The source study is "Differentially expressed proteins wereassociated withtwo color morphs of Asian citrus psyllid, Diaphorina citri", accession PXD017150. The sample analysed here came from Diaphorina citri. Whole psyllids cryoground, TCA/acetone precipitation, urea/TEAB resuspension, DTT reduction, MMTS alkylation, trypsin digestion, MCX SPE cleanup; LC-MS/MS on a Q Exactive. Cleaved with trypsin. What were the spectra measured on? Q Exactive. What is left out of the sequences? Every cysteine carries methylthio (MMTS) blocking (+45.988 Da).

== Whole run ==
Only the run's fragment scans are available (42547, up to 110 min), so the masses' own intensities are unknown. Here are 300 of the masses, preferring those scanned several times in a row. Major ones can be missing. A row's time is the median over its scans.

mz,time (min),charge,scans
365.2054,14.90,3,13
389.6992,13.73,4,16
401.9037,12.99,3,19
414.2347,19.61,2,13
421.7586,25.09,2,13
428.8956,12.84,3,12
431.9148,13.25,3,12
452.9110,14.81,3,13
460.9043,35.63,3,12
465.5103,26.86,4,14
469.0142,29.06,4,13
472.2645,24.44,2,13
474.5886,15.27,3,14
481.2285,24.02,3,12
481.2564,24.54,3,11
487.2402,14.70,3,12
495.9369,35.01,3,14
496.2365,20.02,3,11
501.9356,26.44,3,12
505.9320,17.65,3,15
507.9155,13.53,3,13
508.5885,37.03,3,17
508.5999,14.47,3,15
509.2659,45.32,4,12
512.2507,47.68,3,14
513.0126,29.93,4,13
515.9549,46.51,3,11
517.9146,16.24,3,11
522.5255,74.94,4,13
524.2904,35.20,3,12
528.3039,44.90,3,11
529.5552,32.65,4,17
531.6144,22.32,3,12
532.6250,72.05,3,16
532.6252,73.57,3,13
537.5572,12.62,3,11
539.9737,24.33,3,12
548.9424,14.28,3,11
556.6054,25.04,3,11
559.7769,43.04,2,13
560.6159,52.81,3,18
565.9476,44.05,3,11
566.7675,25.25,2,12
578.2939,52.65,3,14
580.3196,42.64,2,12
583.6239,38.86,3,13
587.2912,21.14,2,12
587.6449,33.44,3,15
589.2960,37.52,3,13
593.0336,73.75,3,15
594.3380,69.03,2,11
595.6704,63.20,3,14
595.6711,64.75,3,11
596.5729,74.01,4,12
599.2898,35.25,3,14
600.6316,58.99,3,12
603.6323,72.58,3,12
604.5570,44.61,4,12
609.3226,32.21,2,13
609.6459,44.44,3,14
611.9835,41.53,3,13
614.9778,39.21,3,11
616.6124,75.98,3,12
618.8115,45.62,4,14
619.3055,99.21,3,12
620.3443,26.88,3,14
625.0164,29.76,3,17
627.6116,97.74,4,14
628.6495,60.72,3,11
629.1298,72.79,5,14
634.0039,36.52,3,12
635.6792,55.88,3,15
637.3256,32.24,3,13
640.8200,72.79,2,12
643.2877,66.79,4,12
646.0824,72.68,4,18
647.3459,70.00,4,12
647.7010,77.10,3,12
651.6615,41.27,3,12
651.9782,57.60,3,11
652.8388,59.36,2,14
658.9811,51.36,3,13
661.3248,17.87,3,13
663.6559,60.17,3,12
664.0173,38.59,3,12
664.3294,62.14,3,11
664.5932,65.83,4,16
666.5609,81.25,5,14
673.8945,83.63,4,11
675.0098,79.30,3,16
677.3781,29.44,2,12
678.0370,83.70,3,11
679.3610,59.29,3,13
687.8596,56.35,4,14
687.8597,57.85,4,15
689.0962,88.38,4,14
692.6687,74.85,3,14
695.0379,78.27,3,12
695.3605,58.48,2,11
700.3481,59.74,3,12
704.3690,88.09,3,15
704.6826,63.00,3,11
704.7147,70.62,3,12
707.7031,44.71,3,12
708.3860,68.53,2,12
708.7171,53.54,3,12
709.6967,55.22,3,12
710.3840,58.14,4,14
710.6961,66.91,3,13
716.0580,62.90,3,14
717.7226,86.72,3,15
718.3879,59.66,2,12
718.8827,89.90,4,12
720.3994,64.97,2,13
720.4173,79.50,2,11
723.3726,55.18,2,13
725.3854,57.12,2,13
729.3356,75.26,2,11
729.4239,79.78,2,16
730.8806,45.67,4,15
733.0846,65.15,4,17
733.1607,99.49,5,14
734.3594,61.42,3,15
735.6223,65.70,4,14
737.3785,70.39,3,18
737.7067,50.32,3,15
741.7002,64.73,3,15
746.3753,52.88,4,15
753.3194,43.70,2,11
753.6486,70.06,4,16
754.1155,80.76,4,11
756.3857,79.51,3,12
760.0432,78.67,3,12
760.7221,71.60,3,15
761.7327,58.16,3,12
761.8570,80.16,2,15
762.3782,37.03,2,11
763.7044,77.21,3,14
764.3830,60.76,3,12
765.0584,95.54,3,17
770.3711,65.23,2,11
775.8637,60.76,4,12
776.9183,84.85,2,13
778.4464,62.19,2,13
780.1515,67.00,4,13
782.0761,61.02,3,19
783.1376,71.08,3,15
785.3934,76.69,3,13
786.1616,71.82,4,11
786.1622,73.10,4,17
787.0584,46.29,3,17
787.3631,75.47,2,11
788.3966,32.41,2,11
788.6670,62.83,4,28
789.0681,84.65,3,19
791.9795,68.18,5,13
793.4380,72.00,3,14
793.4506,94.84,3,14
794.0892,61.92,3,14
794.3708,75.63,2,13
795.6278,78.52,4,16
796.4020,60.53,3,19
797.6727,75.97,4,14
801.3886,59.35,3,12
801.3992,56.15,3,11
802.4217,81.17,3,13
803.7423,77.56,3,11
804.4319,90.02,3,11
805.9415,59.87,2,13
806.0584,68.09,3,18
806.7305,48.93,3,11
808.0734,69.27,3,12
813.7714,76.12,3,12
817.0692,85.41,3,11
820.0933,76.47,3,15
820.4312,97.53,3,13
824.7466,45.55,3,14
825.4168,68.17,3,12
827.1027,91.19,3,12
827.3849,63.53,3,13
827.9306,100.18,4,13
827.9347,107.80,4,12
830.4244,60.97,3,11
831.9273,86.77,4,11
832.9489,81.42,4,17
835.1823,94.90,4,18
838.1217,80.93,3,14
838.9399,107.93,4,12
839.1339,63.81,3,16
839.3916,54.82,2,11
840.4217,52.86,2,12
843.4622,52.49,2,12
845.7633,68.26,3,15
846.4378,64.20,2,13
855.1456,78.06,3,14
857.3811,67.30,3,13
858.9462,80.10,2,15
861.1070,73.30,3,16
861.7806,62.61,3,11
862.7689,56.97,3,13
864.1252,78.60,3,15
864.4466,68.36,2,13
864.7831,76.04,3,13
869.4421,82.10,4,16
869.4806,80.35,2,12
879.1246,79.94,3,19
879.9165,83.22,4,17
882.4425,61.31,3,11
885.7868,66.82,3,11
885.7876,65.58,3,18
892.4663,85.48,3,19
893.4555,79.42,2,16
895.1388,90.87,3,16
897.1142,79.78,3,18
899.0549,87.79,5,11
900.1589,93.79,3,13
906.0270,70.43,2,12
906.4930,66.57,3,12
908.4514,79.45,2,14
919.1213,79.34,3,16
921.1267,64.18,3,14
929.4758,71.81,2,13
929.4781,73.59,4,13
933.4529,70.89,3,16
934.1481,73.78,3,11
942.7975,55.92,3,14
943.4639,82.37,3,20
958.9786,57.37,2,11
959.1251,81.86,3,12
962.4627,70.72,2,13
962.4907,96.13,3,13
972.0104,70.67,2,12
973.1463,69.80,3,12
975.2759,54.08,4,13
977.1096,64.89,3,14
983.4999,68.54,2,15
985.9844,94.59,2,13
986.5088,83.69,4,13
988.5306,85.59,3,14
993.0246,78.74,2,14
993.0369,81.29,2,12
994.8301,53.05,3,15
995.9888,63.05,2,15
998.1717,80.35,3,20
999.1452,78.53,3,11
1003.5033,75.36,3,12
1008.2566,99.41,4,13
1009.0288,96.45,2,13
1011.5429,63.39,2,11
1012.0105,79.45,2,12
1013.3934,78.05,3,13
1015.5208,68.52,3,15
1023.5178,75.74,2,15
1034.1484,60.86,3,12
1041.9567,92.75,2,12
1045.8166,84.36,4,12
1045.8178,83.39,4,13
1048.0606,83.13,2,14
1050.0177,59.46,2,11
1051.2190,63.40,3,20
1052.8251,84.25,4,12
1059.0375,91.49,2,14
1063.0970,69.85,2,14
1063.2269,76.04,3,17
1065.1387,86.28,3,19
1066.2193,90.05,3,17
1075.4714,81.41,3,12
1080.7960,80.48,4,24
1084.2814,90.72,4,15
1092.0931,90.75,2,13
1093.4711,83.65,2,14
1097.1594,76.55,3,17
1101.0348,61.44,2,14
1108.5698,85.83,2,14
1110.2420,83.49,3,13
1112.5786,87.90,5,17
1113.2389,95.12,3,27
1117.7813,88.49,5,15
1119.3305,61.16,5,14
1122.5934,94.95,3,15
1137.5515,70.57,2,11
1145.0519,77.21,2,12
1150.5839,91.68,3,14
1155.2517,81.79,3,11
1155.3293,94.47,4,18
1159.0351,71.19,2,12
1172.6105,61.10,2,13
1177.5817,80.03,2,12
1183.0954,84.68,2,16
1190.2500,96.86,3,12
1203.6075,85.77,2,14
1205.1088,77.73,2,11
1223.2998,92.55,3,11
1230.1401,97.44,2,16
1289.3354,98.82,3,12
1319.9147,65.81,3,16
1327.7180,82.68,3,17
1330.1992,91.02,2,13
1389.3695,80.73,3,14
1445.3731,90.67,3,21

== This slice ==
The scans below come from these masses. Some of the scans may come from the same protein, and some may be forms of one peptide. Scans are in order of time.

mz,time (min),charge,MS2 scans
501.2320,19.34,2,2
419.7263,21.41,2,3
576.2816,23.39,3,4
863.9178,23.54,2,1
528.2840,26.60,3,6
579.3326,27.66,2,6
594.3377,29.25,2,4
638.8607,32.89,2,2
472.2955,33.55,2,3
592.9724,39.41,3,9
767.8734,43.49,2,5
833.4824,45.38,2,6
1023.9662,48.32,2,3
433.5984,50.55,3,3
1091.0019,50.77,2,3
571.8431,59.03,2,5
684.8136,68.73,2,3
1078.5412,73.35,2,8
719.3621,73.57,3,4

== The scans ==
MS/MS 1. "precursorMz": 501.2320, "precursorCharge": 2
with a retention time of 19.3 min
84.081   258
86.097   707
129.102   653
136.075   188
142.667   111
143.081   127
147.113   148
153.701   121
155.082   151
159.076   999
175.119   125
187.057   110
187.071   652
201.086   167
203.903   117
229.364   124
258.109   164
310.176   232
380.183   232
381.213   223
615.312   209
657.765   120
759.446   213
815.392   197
Proposed peptide: DAAEAYAYK [0.95]
From: Cuticle protein 12.5-like (LOC103520723, A0A3Q0JK44)
Peaks accounted for:
imm K-NH3 84.08
y1-H2O 129.10
imm Y 136.08
internal AA 143.08
y1 147.11
a2 159.08
b2 187.07
internal AE 201.09
b3 258.11
y2 310.18
y3 381.21
y5 615.31
y7 815.39

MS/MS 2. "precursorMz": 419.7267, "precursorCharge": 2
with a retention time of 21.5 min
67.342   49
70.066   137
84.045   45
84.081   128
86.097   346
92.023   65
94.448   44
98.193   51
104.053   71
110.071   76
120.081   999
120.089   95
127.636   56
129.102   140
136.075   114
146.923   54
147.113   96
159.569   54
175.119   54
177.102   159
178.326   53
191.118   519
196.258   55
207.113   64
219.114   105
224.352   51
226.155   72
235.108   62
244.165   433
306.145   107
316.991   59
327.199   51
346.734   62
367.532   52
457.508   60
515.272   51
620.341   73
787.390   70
Proposed peptide: AFAYAAPK [0.35]; alternatively something unlisted [0.65]
From: Cuticle protein 12.5-like (LOC103520723, A0A3Q0JK44), if the peptide is right
Peaks accounted for:
imm P 70.07
imm K-NH3 84.08
imm F 120.08
y1-H2O 129.10
imm Y 136.08
y1 147.11
a2 191.12
internal AY-CO 207.11
b2 219.11
y2-H2O 226.16
internal AY 235.11
y2 244.17
internal AYA 306.15
y6 620.34

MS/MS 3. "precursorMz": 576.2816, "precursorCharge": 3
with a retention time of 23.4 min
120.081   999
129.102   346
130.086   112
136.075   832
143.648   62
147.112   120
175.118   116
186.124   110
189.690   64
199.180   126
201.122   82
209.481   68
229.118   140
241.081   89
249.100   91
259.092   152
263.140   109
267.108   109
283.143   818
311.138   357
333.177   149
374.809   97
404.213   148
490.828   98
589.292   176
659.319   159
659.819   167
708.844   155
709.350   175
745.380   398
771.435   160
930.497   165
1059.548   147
Proposed peptide: FYVEEEGKGVNAAGEK [0.99]
From: Phosphoglycerate kinase (LOC103510946, A0A1S3D5F9)
Peaks accounted for:
imm F 120.08
y1-H2O 129.10
y1-NH3 130.09
imm Y 136.08
y1 147.11
internal GK 186.12
internal VE-CO 201.12
internal VE 229.12
internal EE-H2O 241.08
internal EE 259.09
internal YV 263.14
a2 283.14
b2 311.14
y3 333.18
y4 404.21
y6 589.29
y13(2+) 659.32
y13(2+) iso1 659.82
y14(2+) 708.84
y14(2+) iso1 709.35
y8 745.38
y10 930.50
y11 1059.55

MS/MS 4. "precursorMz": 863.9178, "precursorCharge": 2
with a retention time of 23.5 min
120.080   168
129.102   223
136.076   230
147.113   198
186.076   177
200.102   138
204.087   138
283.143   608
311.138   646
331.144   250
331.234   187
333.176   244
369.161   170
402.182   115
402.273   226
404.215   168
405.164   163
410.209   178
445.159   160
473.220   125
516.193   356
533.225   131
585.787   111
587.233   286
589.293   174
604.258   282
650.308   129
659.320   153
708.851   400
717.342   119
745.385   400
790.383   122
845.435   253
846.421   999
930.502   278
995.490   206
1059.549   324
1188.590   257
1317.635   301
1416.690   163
Same neutral mass as scan 3, at another charge and at about the same time. Shared peaks include that scan's y3, y4, y6, y8, y10, y11, y13(2+) and y14(2+).
Proposed peptide: FYVEEEGKGVNAAGEK [0.99]
From: Phosphoglycerate kinase (LOC103510946, A0A1S3D5F9)
Peaks accounted for:
imm F 120.08
y1-H2O 129.10
imm Y 136.08
y1 147.11
internal AAG 200.10
a2 283.14
b2 311.14
y3 333.18
y4 404.22
b3 410.21
internal EEEG 445.16
y12-H2O(2+) 585.79
y6 589.29
y13-H2O(2+) 650.31
y13(2+) 659.32
y14(2+) 708.85
b14-H2O(2+) 717.34
y8 745.39
y15(2+) 790.38
y10 930.50
y11 1059.55
y12 1188.59
y13 1317.64
y14 1416.69

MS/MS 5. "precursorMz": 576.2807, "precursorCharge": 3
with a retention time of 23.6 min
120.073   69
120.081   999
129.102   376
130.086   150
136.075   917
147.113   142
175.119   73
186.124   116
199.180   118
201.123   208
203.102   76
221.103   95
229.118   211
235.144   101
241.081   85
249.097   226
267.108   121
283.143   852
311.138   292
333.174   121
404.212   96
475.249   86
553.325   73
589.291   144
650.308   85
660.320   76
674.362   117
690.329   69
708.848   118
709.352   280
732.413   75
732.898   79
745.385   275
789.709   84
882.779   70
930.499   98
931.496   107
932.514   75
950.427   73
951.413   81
Same neutral mass as scan 4, in a different charge state and at about the same time. Shared peaks include scan 4's b2, y1, y3, y4, y6, y8, y10 and y14(2+).
Proposed peptide: FYVEEEGKGVNAAGEK [0.99]
From: Phosphoglycerate kinase (LOC103510946, A0A1S3D5F9)
Peaks accounted for:
imm F 120.08
y1-H2O 129.10
y1-NH3 130.09
imm Y 136.08
y1 147.11
internal GK 186.12
internal VE-CO 201.12
internal VE 229.12
a2 283.14
b2 311.14
y3 333.17
y4 404.21
y5 475.25
y6 589.29
y13-H2O(2+) 650.31
y14(2+) 708.85
y8 745.39
y10 930.50
y10 iso1 931.50

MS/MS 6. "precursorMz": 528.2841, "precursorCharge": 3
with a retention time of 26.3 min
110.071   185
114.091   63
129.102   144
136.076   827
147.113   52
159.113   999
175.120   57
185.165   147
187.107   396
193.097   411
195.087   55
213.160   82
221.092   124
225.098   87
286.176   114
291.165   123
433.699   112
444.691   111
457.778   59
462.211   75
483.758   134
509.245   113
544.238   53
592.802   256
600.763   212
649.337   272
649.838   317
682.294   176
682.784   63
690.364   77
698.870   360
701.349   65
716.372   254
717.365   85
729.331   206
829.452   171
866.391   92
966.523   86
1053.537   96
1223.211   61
Proposed peptide: SVVLMSHLGRPDGSK [0.99]
From: Phosphoglycerate kinase (LOC103510946, A0A1S3D5F9)
Peaks accounted for:
imm H 110.07
y1-H2O 129.10
y1 147.11
a2 159.11
internal VL-CO 185.17
b2 187.11
y4-NH3(2+) 195.09
internal VL 213.16
internal SH 225.10
b3 286.18
y3 291.17
y9(2+) 483.76
y11(2+) 592.80
y12(2+) 649.34
y12(2+) iso1 649.84
y13-NH3(2+) 690.36
y13(2+) 698.87
y7 716.37
y8 829.45
y9 966.52
y10 1053.54

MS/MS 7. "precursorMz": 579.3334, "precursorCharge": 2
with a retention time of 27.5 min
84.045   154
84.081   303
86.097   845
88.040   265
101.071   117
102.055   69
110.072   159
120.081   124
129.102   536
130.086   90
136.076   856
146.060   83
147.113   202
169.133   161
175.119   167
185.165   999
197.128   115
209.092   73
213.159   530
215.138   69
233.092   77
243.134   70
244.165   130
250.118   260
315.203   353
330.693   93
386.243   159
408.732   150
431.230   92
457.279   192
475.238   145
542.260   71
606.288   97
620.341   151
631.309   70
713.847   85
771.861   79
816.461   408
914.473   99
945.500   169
Proposed peptide: VIEPVYAAPAK [0.99]
From: Cuticle protein 12.5-like (LOC103520723, A0A3Q0JK44)
Peaks accounted for:
imm E-H2O 84.05
imm K-NH3 84.08
imm L/I 86.10
imm E 102.06
y1-H2O 129.10
y1-NH3 130.09
imm Y 136.08
y1 147.11
internal PV-CO 169.13
a2 185.17
internal PV 197.13
b2 213.16
internal IE-CO 215.14
internal IE 243.13
y3 315.20
y4 386.24
y8(2+) 408.73
internal PVYA 431.23
y5 457.28
y6 620.34
y8 816.46
y9 945.50

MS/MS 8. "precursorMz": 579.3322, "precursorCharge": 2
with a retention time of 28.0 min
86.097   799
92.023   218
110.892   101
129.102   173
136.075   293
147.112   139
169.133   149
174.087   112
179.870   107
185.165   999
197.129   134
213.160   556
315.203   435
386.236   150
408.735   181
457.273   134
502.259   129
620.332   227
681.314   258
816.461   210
The same precursor as scan 7. Recurring here: that scan's b2, y1, y3, y4, y5, y6, y8 and y8(2+).
Proposed peptide: VIEPVYAAPAK [0.99]
From: Cuticle protein 12.5-like (LOC103520723, A0A3Q0JK44)
Peaks accounted for:
imm L/I 86.10
y1-H2O 129.10
imm Y 136.08
y1 147.11
internal PV-CO 169.13
a2 185.17
internal PV 197.13
b2 213.16
y3 315.20
y4 386.24
y8(2+) 408.74
y5 457.27
y6 620.33
y8 816.46

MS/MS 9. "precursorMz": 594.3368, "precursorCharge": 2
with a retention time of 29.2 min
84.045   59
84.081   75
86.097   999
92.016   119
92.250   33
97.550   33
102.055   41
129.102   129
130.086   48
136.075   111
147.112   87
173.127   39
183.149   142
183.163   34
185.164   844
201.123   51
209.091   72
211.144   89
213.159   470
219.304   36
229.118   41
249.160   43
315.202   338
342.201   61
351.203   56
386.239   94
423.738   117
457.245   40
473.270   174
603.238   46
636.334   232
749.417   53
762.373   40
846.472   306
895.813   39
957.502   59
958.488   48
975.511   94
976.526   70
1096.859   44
Proposed peptide: IVEPIYSAPAK [0.99]
From: Cuticle protein 12.5-like (LOC103520723, A0A3Q0JK44)
Peaks accounted for:
imm E-H2O 84.05
imm K-NH3 84.08
imm L/I 86.10
imm E 102.06
y1-H2O 129.10
y1-NH3 130.09
imm Y 136.08
y1 147.11
internal PI-CO 183.15
a2 185.16
y2-NH3 201.12
internal PI 211.14
b2 213.16
internal VE 229.12
y3 315.20
b3 342.20
y4 386.24
y8(2+) 423.74
y5 473.27
y6 636.33
y7 749.42
y8 846.47
y9-H2O 957.50
y9-NH3 958.49
y9 975.51

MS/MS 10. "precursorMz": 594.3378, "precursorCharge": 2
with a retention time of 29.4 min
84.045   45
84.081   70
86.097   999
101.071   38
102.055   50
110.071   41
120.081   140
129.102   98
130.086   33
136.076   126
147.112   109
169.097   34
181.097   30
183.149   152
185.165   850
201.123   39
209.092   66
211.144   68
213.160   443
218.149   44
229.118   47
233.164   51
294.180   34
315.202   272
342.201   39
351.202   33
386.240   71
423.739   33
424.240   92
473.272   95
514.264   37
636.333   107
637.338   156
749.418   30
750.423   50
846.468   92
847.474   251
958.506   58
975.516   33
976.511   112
Same precursor as scan 9 and at about the same time. The peaks in common include that scan's y3, y4, y5, y6, y7, y8, y8(2+) and y9.
Proposed peptide: IVEPIYSAPAK [0.99]
From: Cuticle protein 12.5-like (LOC103520723, A0A3Q0JK44)
Peaks accounted for:
imm E-H2O 84.05
imm K-NH3 84.08
imm L/I 86.10
imm E 102.06
y1-H2O 129.10
y1-NH3 130.09
imm Y 136.08
y1 147.11
internal AP 169.10
internal PI-CO 183.15
a2 185.17
y2-NH3 201.12
internal PI 211.14
b2 213.16
y2 218.15
internal VE 229.12
y3 315.20
b3 342.20
y4 386.24
y8(2+) 423.74
y5 473.27
y6 636.33
y7 749.42
y8 846.47
y9 975.52

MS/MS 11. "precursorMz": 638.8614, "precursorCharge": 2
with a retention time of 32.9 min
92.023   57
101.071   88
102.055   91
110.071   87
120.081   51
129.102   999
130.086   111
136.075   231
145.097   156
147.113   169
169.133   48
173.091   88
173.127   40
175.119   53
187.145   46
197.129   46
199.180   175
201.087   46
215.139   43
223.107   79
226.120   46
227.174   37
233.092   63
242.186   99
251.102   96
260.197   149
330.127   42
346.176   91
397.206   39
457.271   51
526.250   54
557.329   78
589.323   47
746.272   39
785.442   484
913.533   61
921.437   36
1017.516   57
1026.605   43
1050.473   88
Proposed peptide: YSLKPVAEELK [0.99]
From: Phosphoglycerate kinase (LOC103510946, A0A1S3D5F9)
Peaks accounted for:
imm E 102.06
y1-H2O 129.10
y1-NH3 130.09
imm Y 136.08
y1 147.11
internal PV-CO 169.13
internal AE-CO 173.09
internal PV 197.13
internal AE 201.09
a2 223.11
b2-H2O 233.09
y2-H2O 242.19
b2 251.10
y2 260.20
internal AEE 330.13
b3-H2O 346.18
internal PVAE 397.21
y8(2+) 457.27
internal PVAEE 526.25
y10(2+) 557.33
y7 785.44
y8 913.53
b9 1017.52
y9 1026.61

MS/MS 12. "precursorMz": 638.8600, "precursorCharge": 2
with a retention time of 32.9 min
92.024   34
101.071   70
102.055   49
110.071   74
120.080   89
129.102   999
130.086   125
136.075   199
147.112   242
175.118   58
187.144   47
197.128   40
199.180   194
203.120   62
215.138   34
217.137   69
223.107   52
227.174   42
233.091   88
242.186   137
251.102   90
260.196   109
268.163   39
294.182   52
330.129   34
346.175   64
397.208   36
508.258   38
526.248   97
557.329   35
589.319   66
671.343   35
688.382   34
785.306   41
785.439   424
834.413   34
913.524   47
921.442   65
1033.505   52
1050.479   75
The same precursor as scan 11 and at about the same time. Recurring here: scan 11's b2, y1, y2, y7, y8 and y10(2+).
Proposed peptide: YSLKPVAEELK [0.99]
From: Phosphoglycerate kinase (LOC103510946, A0A1S3D5F9)
Peaks accounted for:
imm E 102.06
y1-H2O 129.10
y1-NH3 130.09
imm Y 136.08
y1 147.11
a2 223.11
b2-H2O 233.09
y2-H2O 242.19
b2 251.10
y2 260.20
internal PVA 268.16
internal AEE 330.13
b3-H2O 346.18
internal PVAE 397.21
internal PVAEE 526.25
y10(2+) 557.33
y5 589.32
y6 688.38
y7 785.44
y8 913.52
Probable co-eluting peptide: LIESYDGNPIR [z=2] - y1 175.12, b2 227.17, y6 671.34, y7 834.41, y8 921.44, y9 1050.48

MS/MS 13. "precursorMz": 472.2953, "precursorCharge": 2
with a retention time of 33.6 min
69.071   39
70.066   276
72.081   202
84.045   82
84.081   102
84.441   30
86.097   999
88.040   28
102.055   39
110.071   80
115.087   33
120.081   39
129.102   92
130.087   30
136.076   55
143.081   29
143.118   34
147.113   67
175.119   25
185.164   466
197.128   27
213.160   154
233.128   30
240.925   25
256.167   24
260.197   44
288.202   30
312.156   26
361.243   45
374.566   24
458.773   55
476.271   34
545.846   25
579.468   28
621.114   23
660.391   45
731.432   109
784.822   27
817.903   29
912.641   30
Proposed peptide: IVAALDTIK [0.99]
From: Phosphoglycerate kinase (LOC103510946, A0A1S3D5F9)
Peaks accounted for:
imm V 72.08
imm K-NH3 84.08
imm L/I 86.10
imm D 88.04
internal AA-CO 115.09
y1-H2O 129.10
y1-NH3 130.09
internal AA 143.08
y1 147.11
a2 185.16
b2 213.16
internal AAL 256.17
y2 260.20
y3 361.24
y4 476.27
y6 660.39
y7 731.43

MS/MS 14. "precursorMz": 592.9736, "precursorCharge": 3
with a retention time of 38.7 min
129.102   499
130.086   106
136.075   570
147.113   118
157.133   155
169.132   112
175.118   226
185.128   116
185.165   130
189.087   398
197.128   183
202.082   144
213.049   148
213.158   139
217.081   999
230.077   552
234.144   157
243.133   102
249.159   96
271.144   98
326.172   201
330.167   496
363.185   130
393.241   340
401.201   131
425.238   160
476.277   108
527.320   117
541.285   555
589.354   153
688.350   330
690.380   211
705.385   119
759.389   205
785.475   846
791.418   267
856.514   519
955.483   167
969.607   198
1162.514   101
Proposed peptide: KLGDIYVNDAFGTAHR [0.90]
From: Phosphoglycerate kinase (LOC103510946, A0A1S3D5F9)
Peaks accounted for:
imm Y 136.08
y1 175.12
y5(2+) 271.14
b5 527.32
y5 541.29
y6 688.35
b6 690.38
y7 759.39
Probable co-eluting peptide: SEIAPVEVTIK [z=2] - y1 147.11, b2 217.08, b3 330.17, b4 401.20, y5 589.35, y7 785.48, y8 856.51

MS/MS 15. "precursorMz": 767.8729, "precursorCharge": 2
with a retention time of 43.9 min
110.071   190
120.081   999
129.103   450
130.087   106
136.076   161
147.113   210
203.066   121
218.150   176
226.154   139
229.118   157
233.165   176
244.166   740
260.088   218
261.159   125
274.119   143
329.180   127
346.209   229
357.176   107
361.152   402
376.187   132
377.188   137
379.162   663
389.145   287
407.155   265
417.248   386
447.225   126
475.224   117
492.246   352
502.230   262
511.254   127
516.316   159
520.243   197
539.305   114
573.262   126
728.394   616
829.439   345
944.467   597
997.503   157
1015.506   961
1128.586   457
Proposed peptide: SDGFLADTPDVAQAK [0.99]
From: Cuticle protein 12.5-like (LOC103520723, A0A3Q0JK44)
Peaks accounted for:
imm F 120.08
y1-H2O 129.10
y1-NH3 130.09
y1 147.11
b2 203.07
y2 218.15
internal FL-CO 233.17
b3 260.09
internal FL 261.16
y3-NH3 329.18
y3 346.21
a4 379.16
b4-H2O 389.15
b4 407.16
y4 417.25
internal FLAD 447.23
a5 492.25
b5-H2O 502.23
internal PDVAQ 511.25
y5 516.32
b5 520.24
b6-H2O 573.26
y7 728.39
y8 829.44
y9 944.47
y10-H2O 997.50
y10 1015.51
y11 1128.59

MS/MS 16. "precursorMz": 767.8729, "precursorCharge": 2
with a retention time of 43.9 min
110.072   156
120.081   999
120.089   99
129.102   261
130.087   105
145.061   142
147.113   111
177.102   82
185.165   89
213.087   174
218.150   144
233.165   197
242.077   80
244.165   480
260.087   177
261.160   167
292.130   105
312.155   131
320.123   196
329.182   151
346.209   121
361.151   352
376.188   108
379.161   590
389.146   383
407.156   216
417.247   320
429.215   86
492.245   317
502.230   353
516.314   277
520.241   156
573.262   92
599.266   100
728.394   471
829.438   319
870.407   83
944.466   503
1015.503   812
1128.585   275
The same precursor as scan 15 and at about the same time. Shared peaks include scan 15's y3, y4, y5, y7, y8, y9, y10 and y11.
Proposed peptide: SDGFLADTPDVAQAK [0.99]
From: Cuticle protein 12.5-like (LOC103520723, A0A3Q0JK44)
Peaks accounted for:
imm F 120.08
y1-H2O 129.10
y1-NH3 130.09
y1 147.11
internal PD 213.09
y2 218.15
internal FL-CO 233.17
b3-H2O 242.08
b3 260.09
internal FL 261.16
internal PDV 312.16
internal DGF 320.12
y3-NH3 329.18
y3 346.21
a4 379.16
b4-H2O 389.15
b4 407.16
y4 417.25
a5 492.25
b5-H2O 502.23
y5 516.31
b5 520.24
b6-H2O 573.26
y7 728.39
y8 829.44
y9 944.47
y10 1015.50
y11 1128.59

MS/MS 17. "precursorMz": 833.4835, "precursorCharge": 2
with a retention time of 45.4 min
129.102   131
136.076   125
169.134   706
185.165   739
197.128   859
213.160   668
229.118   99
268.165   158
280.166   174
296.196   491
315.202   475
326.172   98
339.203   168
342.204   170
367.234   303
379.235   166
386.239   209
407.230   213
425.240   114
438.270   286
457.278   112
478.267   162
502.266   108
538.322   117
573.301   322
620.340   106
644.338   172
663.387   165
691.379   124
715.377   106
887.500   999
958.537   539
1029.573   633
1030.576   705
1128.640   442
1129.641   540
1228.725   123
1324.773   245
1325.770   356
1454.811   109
Proposed peptide: IVEPVVAAPVAYAAPAK [0.99]
From: Cuticle protein 12.5-like (LOC103520723, A0A3Q0JK44)
Peaks accounted for:
y1-H2O 129.10
imm Y 136.08
internal PV-CO 169.13
a2 185.17
internal PV 197.13
b2 213.16
internal VE 229.12
internal APV 268.17
internal PVV 296.20
y3 315.20
internal VEP 326.17
internal VAAP 339.20
b3 342.20
internal PVVA 367.23
y4 386.24
internal VEPV 425.24
internal PVVAA 438.27
y5 457.28
internal PVAYA 502.27
b5 538.32
internal PVAYAA 573.30
y6 620.34
y7 691.38
y9 887.50
y10 958.54
y11 1029.57
y11 iso1 1030.58
y12 1128.64
y12 iso1 1129.64
y14 1324.77
y14 iso1 1325.77

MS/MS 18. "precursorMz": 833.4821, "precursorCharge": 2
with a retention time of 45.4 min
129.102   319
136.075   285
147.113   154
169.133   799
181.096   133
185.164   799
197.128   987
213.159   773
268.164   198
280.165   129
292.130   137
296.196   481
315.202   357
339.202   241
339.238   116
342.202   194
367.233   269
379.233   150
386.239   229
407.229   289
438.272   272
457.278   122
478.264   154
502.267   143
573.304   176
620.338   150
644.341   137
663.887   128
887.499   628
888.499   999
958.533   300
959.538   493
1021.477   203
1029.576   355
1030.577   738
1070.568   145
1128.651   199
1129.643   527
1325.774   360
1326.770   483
The same precursor as scan 17 and at about the same time. Shared peaks include that scan's y3, y4, y5, y6, y9, y10, y11 and y12.
Proposed peptide: IVEPVVAAPVAYAAPAK [0.99]
From: Cuticle protein 12.5-like (LOC103520723, A0A3Q0JK44)
Peaks accounted for:
y1-H2O 129.10
imm Y 136.08
y1 147.11
a2 185.16
b2 213.16
internal APV 268.16
internal PVV 296.20
y3 315.20
internal VAAP 339.20
b3 342.20
internal PVVA 367.23
y4 386.24
internal PVVAA 438.27
y5 457.28
internal PVAYA 502.27
internal PVAYAA 573.30
y6 620.34
y9 887.50
y10 958.53
y11 1029.58
y12 1128.65

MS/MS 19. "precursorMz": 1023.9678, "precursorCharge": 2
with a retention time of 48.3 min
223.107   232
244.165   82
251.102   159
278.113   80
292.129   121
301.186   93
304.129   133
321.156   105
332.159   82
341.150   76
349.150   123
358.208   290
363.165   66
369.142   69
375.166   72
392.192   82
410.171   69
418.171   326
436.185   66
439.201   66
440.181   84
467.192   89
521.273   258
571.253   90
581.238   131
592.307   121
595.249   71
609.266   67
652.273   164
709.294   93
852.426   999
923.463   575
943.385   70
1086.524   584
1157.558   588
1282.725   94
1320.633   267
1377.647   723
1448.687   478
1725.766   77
Proposed peptide: SYAGGYAGYAYAPYAYGGPK [0.99]
From: Cuticle protein 12.5-like (LOC103520723, A0A3Q0JK44)
Peaks accounted for:
a2 223.11
y2 244.17
b2 251.10
internal GGY 278.11
internal YAG 292.13
y3 301.19
b3-H2O 304.13
internal YAP 332.16
internal YAGG 349.15
y4 358.21
internal AGYA 363.17
internal YGGP 375.17
b5-H2O 418.17
b5 436.19
y5 521.27
b6-H2O 581.24
y6 592.31
internal PYAYGG 609.27
b7-H2O 652.27
b8-H2O 709.29
y8 852.43
y9 923.46
b10-H2O 943.39
y10 1086.52
y11 1157.56
y12 1320.63
y13 1377.65
y14 1448.69

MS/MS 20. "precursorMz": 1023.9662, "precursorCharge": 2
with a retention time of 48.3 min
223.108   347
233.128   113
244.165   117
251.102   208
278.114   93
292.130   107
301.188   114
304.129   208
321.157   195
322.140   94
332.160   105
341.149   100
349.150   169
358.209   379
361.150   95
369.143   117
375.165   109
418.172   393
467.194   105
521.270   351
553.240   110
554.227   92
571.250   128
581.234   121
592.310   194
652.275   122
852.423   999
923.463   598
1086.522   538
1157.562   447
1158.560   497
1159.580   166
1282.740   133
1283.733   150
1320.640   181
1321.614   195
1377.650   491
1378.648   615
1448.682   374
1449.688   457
Same precursor as scan 19 and at about the same time. Recurring here: scan 19's y6, y8, y9, y10, y11, y12, y13 and y14.
Proposed peptide: SYAGGYAGYAYAPYAYGGPK [0.99]
From: Cuticle protein 12.5-like (LOC103520723, A0A3Q0JK44)
Peaks accounted for:
a2 223.11
y2 244.17
b2 251.10
internal GGY 278.11
internal YAG 292.13
y3 301.19
b3-H2O 304.13
b3 322.14
internal YAP 332.16
internal YAGG 349.15
y4 358.21
b4-H2O 361.15
internal YGGP 375.17
b5-H2O 418.17
y5 521.27
b6-H2O 581.23
y6 592.31
b7-H2O 652.28
y8 852.42
y9 923.46
y10 1086.52
y11 1157.56
y11 iso1 1158.56
y12 1320.64
y13 1377.65
y13 iso1 1378.65
y14 1448.68
y14 iso1 1449.69

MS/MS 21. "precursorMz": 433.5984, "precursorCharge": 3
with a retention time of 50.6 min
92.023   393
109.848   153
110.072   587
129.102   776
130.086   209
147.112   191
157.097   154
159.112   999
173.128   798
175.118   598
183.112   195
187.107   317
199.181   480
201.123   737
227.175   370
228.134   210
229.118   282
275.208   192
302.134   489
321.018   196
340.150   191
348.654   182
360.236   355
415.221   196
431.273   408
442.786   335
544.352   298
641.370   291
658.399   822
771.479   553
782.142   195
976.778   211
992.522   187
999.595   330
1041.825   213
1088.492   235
Proposed peptide: LSVDLLNLAGKR [0.99]
From: Phosphoglycerate kinase (LOC103510946, A0A1S3D5F9)
Peaks accounted for:
internal SV-CO 159.11
a2 173.13
y1 175.12
b2-H2O 183.11
internal SV 187.11
internal LL-CO 199.18
b2 201.12
internal LL 227.18
internal LN 228.13
internal DL 229.12
internal SVD 302.13
y3 360.24
b4 415.22
y4 431.27
y8(2+) 442.79
y5 544.35
y6-NH3 641.37
y6 658.40
y7 771.48
y9 999.60

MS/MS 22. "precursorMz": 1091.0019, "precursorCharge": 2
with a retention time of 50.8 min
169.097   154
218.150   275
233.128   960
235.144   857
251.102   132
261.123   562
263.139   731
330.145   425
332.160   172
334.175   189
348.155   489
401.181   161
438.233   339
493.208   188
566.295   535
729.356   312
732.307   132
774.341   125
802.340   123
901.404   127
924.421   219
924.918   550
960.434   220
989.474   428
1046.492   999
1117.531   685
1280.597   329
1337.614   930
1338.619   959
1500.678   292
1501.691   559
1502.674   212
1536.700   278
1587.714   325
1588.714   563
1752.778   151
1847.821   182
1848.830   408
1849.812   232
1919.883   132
Proposed peptide: YVAPYSYGYAGPYYGAGYAK [0.99]
From: Cuticle protein 12.5-like (LOC103520723, A0A3Q0JK44)
Peaks accounted for:
internal AP 169.10
y2 218.15
internal PY-CO 233.13
a2 235.14
internal YS 251.10
internal PY 261.12
b2 263.14
internal PYS-H2O 330.15
internal APY 332.16
b3 334.18
internal PYS 348.16
y4 438.23
y6 566.30
y7 729.36
b8 901.40
y17(2+) 924.42
y9 989.47
y10 1046.49
y11 1117.53
y12 1280.60
y13 1337.61
y13 iso1 1338.62
y14 1500.68
y15 1587.71
y15 iso1 1588.71
y17 1847.82

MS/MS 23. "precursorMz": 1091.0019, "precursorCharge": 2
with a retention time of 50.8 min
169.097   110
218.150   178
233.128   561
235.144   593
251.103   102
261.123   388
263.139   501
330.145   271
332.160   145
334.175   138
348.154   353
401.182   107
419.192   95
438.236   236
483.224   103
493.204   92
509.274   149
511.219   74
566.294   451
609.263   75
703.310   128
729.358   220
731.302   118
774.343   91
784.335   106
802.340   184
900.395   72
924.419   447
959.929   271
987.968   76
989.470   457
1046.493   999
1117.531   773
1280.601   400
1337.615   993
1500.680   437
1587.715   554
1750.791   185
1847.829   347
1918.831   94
The same precursor as scan 22 and at about the same time. Recurring here: that scan's y10, y11, y12, y13, y14, y15, y17 and y17(2+).
Proposed peptide: YVAPYSYGYAGPYYGAGYAK [0.99]
From: Cuticle protein 12.5-like (LOC103520723, A0A3Q0JK44)
Peaks accounted for:
internal AP 169.10
y2 218.15
internal PY-CO 233.13
a2 235.14
internal YS 251.10
internal PY 261.12
b2 263.14
internal PYS-H2O 330.15
internal APY 332.16
b3 334.18
internal PYS 348.15
internal APYS 419.19
y4 438.24
y5 509.27
internal PYSY 511.22
y6 566.29
internal PYYGAG 609.26
y7 729.36
internal PYSYGY 731.30
y17(2+) 924.42
y18(2+) 959.93
y9 989.47
y10 1046.49
y11 1117.53
y12 1280.60
y13 1337.62
y14 1500.68
y15 1587.72
y16 1750.79
y17 1847.83

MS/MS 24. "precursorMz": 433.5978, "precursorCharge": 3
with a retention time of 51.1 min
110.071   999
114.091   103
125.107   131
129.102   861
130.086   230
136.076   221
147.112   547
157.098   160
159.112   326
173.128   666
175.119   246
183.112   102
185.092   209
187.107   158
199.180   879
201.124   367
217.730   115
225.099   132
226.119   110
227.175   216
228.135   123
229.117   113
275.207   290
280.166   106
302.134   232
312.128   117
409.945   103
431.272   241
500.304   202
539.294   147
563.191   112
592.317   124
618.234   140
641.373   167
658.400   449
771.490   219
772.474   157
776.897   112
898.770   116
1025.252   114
The same precursor as scan 21. The peaks in common include scan 21's b2, y1, y4, y6 and y7.
Proposed peptide: LSVDLLNLAGKR [0.99]
From: Phosphoglycerate kinase (LOC103510946, A0A1S3D5F9)
Peaks accounted for:
a2 173.13
y1 175.12
b2-H2O 183.11
b2 201.12
internal SVD 302.13
y4 431.27
y9(2+) 500.30
y6-NH3 641.37
y6 658.40
y7 771.49

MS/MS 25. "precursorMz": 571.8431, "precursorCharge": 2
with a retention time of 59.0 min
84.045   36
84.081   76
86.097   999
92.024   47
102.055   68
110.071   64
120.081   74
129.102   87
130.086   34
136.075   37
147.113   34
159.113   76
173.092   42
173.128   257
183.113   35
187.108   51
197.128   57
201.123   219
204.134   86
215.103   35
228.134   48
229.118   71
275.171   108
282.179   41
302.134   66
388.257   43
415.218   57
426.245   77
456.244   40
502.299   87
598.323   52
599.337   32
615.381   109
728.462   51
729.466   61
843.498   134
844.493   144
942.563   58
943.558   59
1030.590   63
Compared with scan 24, the neutral mass is about 156.10 Da lighter. Recurring here: that scan's b2. Shifted by that mass: that scan's y4 to 275.17 (y3 here), y6 to 502.30 (y5 here), y7 to 615.38 (y6 here).
Proposed peptide: LSVDLLNLAGK [0.99]
From: Phosphoglycerate kinase (LOC103510946, A0A1S3D5F9)
Peaks accounted for:
imm K-NH3 84.08
imm L/I 86.10
y1-H2O 129.10
y1-NH3 130.09
y1 147.11
a2 173.13
b2-H2O 183.11
y2-NH3 187.11
b2 201.12
y2 204.13
internal VD 215.10
internal LN 228.13
internal DL 229.12
y3 275.17
b3-H2O 282.18
internal SVD 302.13
y4 388.26
b4 415.22
internal DLLN 456.24
y5 502.30
y6 615.38
y7 728.46
y8 843.50
y9 942.56
y9 iso1 943.56

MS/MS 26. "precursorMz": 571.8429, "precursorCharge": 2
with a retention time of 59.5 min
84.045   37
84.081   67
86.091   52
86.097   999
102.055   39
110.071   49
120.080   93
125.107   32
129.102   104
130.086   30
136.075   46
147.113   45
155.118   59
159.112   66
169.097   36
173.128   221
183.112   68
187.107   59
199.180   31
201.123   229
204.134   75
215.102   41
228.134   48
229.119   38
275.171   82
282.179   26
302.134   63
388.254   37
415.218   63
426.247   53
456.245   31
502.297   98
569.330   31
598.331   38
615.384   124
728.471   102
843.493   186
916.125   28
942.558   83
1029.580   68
Same precursor as scan 25 and at about the same time. The peaks in common include scan 25's y2, y3, y4, y5, y6, y7, y8 and y9.
Proposed peptide: LSVDLLNLAGK [0.99]
From: Phosphoglycerate kinase (LOC103510946, A0A1S3D5F9)
Peaks accounted for:
imm K-NH3 84.08
imm L/I 86.10
y1-H2O 129.10
y1-NH3 130.09
y1 147.11
a2 173.13
b2-H2O 183.11
y2-NH3 187.11
b2 201.12
y2 204.13
internal VD 215.10
internal LN 228.13
internal DL 229.12
y3 275.17
b3-H2O 282.18
internal SVD 302.13
y4 388.25
b4 415.22
internal DLLN 456.25
y5 502.30
y6 615.38
y7 728.47
y8 843.49
y9 942.56

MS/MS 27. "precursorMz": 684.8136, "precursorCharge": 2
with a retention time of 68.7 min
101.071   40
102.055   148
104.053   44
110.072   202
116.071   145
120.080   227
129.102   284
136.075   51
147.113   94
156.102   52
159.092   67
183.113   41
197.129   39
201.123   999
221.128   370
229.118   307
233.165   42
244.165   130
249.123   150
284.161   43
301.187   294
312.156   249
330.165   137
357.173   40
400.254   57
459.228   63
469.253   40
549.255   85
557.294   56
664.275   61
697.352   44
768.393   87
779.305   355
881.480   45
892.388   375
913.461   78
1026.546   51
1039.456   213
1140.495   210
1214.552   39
Proposed peptide: DITFLDDCVGPK [0.99]
From: Phosphoglycerate kinase (LOC103510946, A0A1S3D5F9)
Peaks accounted for:
imm F 120.08
y1-H2O 129.10
y1 147.11
a2 201.12
internal TF-CO 221.13
b2 229.12
y2 244.17
internal TF 249.12
y3-NH3 284.16
y3 301.19
b3-H2O 312.16
b3 330.17
y4 400.25
b4-H2O 459.23
y5 549.26
y6 664.28
y7 779.31
y8 892.39
y9 1039.46
y10 1140.50

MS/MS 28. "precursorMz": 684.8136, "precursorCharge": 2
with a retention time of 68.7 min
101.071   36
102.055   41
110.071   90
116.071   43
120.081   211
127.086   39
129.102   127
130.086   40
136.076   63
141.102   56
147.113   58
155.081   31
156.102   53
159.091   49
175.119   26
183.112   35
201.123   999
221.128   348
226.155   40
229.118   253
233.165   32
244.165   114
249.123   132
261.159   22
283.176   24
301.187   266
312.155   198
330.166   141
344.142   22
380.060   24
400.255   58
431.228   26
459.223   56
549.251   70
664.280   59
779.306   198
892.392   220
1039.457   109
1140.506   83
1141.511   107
The same precursor as scan 27 and at about the same time. Shared peaks include that scan's y3, y4, y5, y6, y7, y8, y9 and y10.
Proposed peptide: DITFLDDCVGPK [0.99]
From: Phosphoglycerate kinase (LOC103510946, A0A1S3D5F9)
Peaks accounted for:
imm F 120.08
internal GP-CO 127.09
y1-H2O 129.10
y1-NH3 130.09
y1 147.11
internal GP 155.08
a2 201.12
internal TF-CO 221.13
y2-H2O 226.16
b2 229.12
internal FL-CO 233.17
y2 244.17
internal TF 249.12
internal FL 261.16
y3-H2O 283.18
y3 301.19
b3-H2O 312.16
b3 330.17
internal LDD 344.14
internal DDC 380.06
y4 400.26
b4-H2O 459.22
y5 549.25
y6 664.28
y7 779.31
y8 892.39
y9 1039.46
y10 1140.51
y10 iso1 1141.51

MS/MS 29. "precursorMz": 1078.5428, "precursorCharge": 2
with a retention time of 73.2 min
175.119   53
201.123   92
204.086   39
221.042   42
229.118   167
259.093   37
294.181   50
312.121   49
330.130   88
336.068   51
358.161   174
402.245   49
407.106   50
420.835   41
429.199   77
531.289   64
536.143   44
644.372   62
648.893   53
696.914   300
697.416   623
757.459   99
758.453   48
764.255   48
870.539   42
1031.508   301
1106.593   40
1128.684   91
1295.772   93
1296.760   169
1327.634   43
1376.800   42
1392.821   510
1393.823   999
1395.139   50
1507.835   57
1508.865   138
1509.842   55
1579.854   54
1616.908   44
Proposed peptide: VEEACADPPAGSIILLENLR [0.99]
From: Phosphoglycerate kinase (LOC103510946, A0A1S3D5F9)
Peaks accounted for:
y1 175.12
a2 201.12
b2 229.12
internal EEA-H2O 312.12
internal EEA 330.13
internal CAD 336.07
b3 358.16
y3 402.25
internal ACAD 407.11
b4 429.20
y4 531.29
y5 644.37
y13(2+) 696.91
y6 757.46
b7 764.26
y7 870.54
y12 1295.77
y13 1392.82
y14 1507.84

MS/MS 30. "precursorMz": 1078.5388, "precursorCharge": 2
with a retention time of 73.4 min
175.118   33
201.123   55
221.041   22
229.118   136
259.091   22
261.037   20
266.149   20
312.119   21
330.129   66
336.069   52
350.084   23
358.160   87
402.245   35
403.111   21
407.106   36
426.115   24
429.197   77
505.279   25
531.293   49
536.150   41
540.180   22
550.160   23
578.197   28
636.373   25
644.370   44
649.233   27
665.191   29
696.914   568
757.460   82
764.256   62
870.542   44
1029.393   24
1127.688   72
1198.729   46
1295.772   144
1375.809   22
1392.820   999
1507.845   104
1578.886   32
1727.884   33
The same precursor as scan 29 and at about the same time. Recurring here: scan 29's y4, y5, y6, y7, y12, y13, y13(2+) and y14.
Proposed peptide: VEEACADPPAGSIILLENLR [0.99]
From: Phosphoglycerate kinase (LOC103510946, A0A1S3D5F9)
Peaks accounted for:
y1 175.12
a2 201.12
internal AC 221.04
b2 229.12
internal EE 259.09
internal PPA 266.15
internal EEA-H2O 312.12
internal EEA 330.13
internal CAD 336.07
internal EAC 350.08
b3 358.16
y3 402.25
internal ACAD 407.11
b4 429.20
y4 531.29
b5 578.20
y5 644.37
b6 649.23
y13(2+) 696.91
y6 757.46
b7 764.26
y7 870.54
b10 1029.39
y10 1127.69
y11 1198.73
y12 1295.77
y13-NH3 1375.81
y13 1392.82
y14 1507.85
y15 1578.89
y16 1727.88

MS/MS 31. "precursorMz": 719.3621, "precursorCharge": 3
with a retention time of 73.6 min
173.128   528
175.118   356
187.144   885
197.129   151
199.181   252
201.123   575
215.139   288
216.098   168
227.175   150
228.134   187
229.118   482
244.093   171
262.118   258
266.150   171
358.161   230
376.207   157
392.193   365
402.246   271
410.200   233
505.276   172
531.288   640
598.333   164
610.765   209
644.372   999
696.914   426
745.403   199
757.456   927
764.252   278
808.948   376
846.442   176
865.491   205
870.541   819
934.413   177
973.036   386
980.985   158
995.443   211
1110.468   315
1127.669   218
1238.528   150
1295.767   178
The same neutral mass as scan 30, at another charge and at about the same time. The peaks in common include scan 30's y3, y4, y5, y6, y7, y10, y12 and y13(2+).
Proposed peptide: VEEACADPPAGSIILLENLR [0.99]
From: Phosphoglycerate kinase (LOC103510946, A0A1S3D5F9)
Peaks accounted for:
y1 175.12
internal II-CO 199.18
a2 201.12
internal AGS 216.10
internal II 227.18
internal NL 228.13
b2 229.12
internal EN 244.09
y4(2+) 266.15
b3 358.16
y3 402.25
internal PPAGS 410.20
y4 531.29
y5 644.37
y13(2+) 696.91
y6 757.46
b7 764.25
y7 870.54
y10 1127.67
y12 1295.77

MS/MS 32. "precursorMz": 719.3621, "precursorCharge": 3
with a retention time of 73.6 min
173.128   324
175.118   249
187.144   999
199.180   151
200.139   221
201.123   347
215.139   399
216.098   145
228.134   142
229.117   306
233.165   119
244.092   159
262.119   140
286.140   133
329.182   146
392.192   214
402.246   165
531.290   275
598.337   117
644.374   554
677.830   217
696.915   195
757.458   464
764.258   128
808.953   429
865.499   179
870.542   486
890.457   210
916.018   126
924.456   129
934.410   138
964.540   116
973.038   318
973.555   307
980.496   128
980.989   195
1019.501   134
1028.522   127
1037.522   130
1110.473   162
The same precursor as scan 31 and at about the same time. Shared peaks include that scan's b7, y1, y3, y4, y5, y6, y7 and y13(2+).
Proposed peptide: VEEACADPPAGSIILLENLR [0.90]
From: Phosphoglycerate kinase (LOC103510946, A0A1S3D5F9)
Peaks accounted for:
y1 175.12
a2 201.12
internal AGS 216.10
b2 229.12
internal AGSI 329.18
y3 402.25
y4 531.29
y5 644.37
y13(2+) 696.92
y6 757.46
b7 764.26
y7 870.54

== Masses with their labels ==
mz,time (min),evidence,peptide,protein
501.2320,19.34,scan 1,DAAEAYAYK,Cuticle protein 12.5-like (A0A3Q0JK44)
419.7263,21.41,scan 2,AFAYAAPK (only a guess),"Cuticle protein 12.5-like (A0A3Q0JK44), if the peptide is right"
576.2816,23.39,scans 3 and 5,FYVEEEGKGVNAAGEK,Phosphoglycerate kinase (A0A1S3D5F9)
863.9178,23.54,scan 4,FYVEEEGKGVNAAGEK,Phosphoglycerate kinase (A0A1S3D5F9)
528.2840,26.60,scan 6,SVVLMSHLGRPDGSK,Phosphoglycerate kinase (A0A1S3D5F9)
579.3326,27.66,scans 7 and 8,VIEPVYAAPAK,Cuticle protein 12.5-like (A0A3Q0JK44)
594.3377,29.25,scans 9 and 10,IVEPIYSAPAK,Cuticle protein 12.5-like (A0A3Q0JK44)
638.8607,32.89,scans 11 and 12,YSLKPVAEELK,Phosphoglycerate kinase (A0A1S3D5F9)
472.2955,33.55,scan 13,IVAALDTIK,Phosphoglycerate kinase (A0A1S3D5F9)
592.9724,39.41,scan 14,KLGDIYVNDAFGTAHR,Phosphoglycerate kinase (A0A1S3D5F9)
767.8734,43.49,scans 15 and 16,SDGFLADTPDVAQAK,Cuticle protein 12.5-like (A0A3Q0JK44)
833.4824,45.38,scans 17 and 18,IVEPVVAAPVAYAAPAK,Cuticle protein 12.5-like (A0A3Q0JK44)
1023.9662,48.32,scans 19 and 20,SYAGGYAGYAYAPYAYGGPK,Cuticle protein 12.5-like (A0A3Q0JK44)
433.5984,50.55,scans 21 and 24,LSVDLLNLAGKR,Phosphoglycerate kinase (A0A1S3D5F9)
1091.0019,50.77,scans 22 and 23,YVAPYSYGYAGPYYGAGYAK,Cuticle protein 12.5-like (A0A3Q0JK44)
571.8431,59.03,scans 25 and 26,LSVDLLNLAGK,Phosphoglycerate kinase (A0A1S3D5F9)
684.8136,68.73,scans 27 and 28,DITFLDDCVGPK,Phosphoglycerate kinase (A0A1S3D5F9)
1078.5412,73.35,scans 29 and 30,VEEACADPPAGSIILLENLR,Phosphoglycerate kinase (A0A1S3D5F9)
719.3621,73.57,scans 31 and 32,VEEACADPPAGSIILLENLR,Phosphoglycerate kinase (A0A1S3D5F9)

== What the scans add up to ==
- Scans 1, 7, 8, 9, 10, 15, 16, 17, 18, 19, 20, 22 and 23: 7 peptides of Cuticle protein 12.5-like (LOC103520723, A0A3Q0JK44). These scans cover residues 19-33, 47-55, 64-102 and 114-153 of its 159 residues. Scan 2 may belong here too.
- Scans 3, 4, 5, 6, 11, 12, 13, 14, 21, 24, 25, 26, 27, 28, 29, 30, 31 and 32: 9 peptides of Phosphoglycerate kinase (LOC103510946, A0A1S3D5F9). These scans cover residues 6-17, 39-47, 56-70, 74-84, 90-137 and 154-169 of its 415 residues.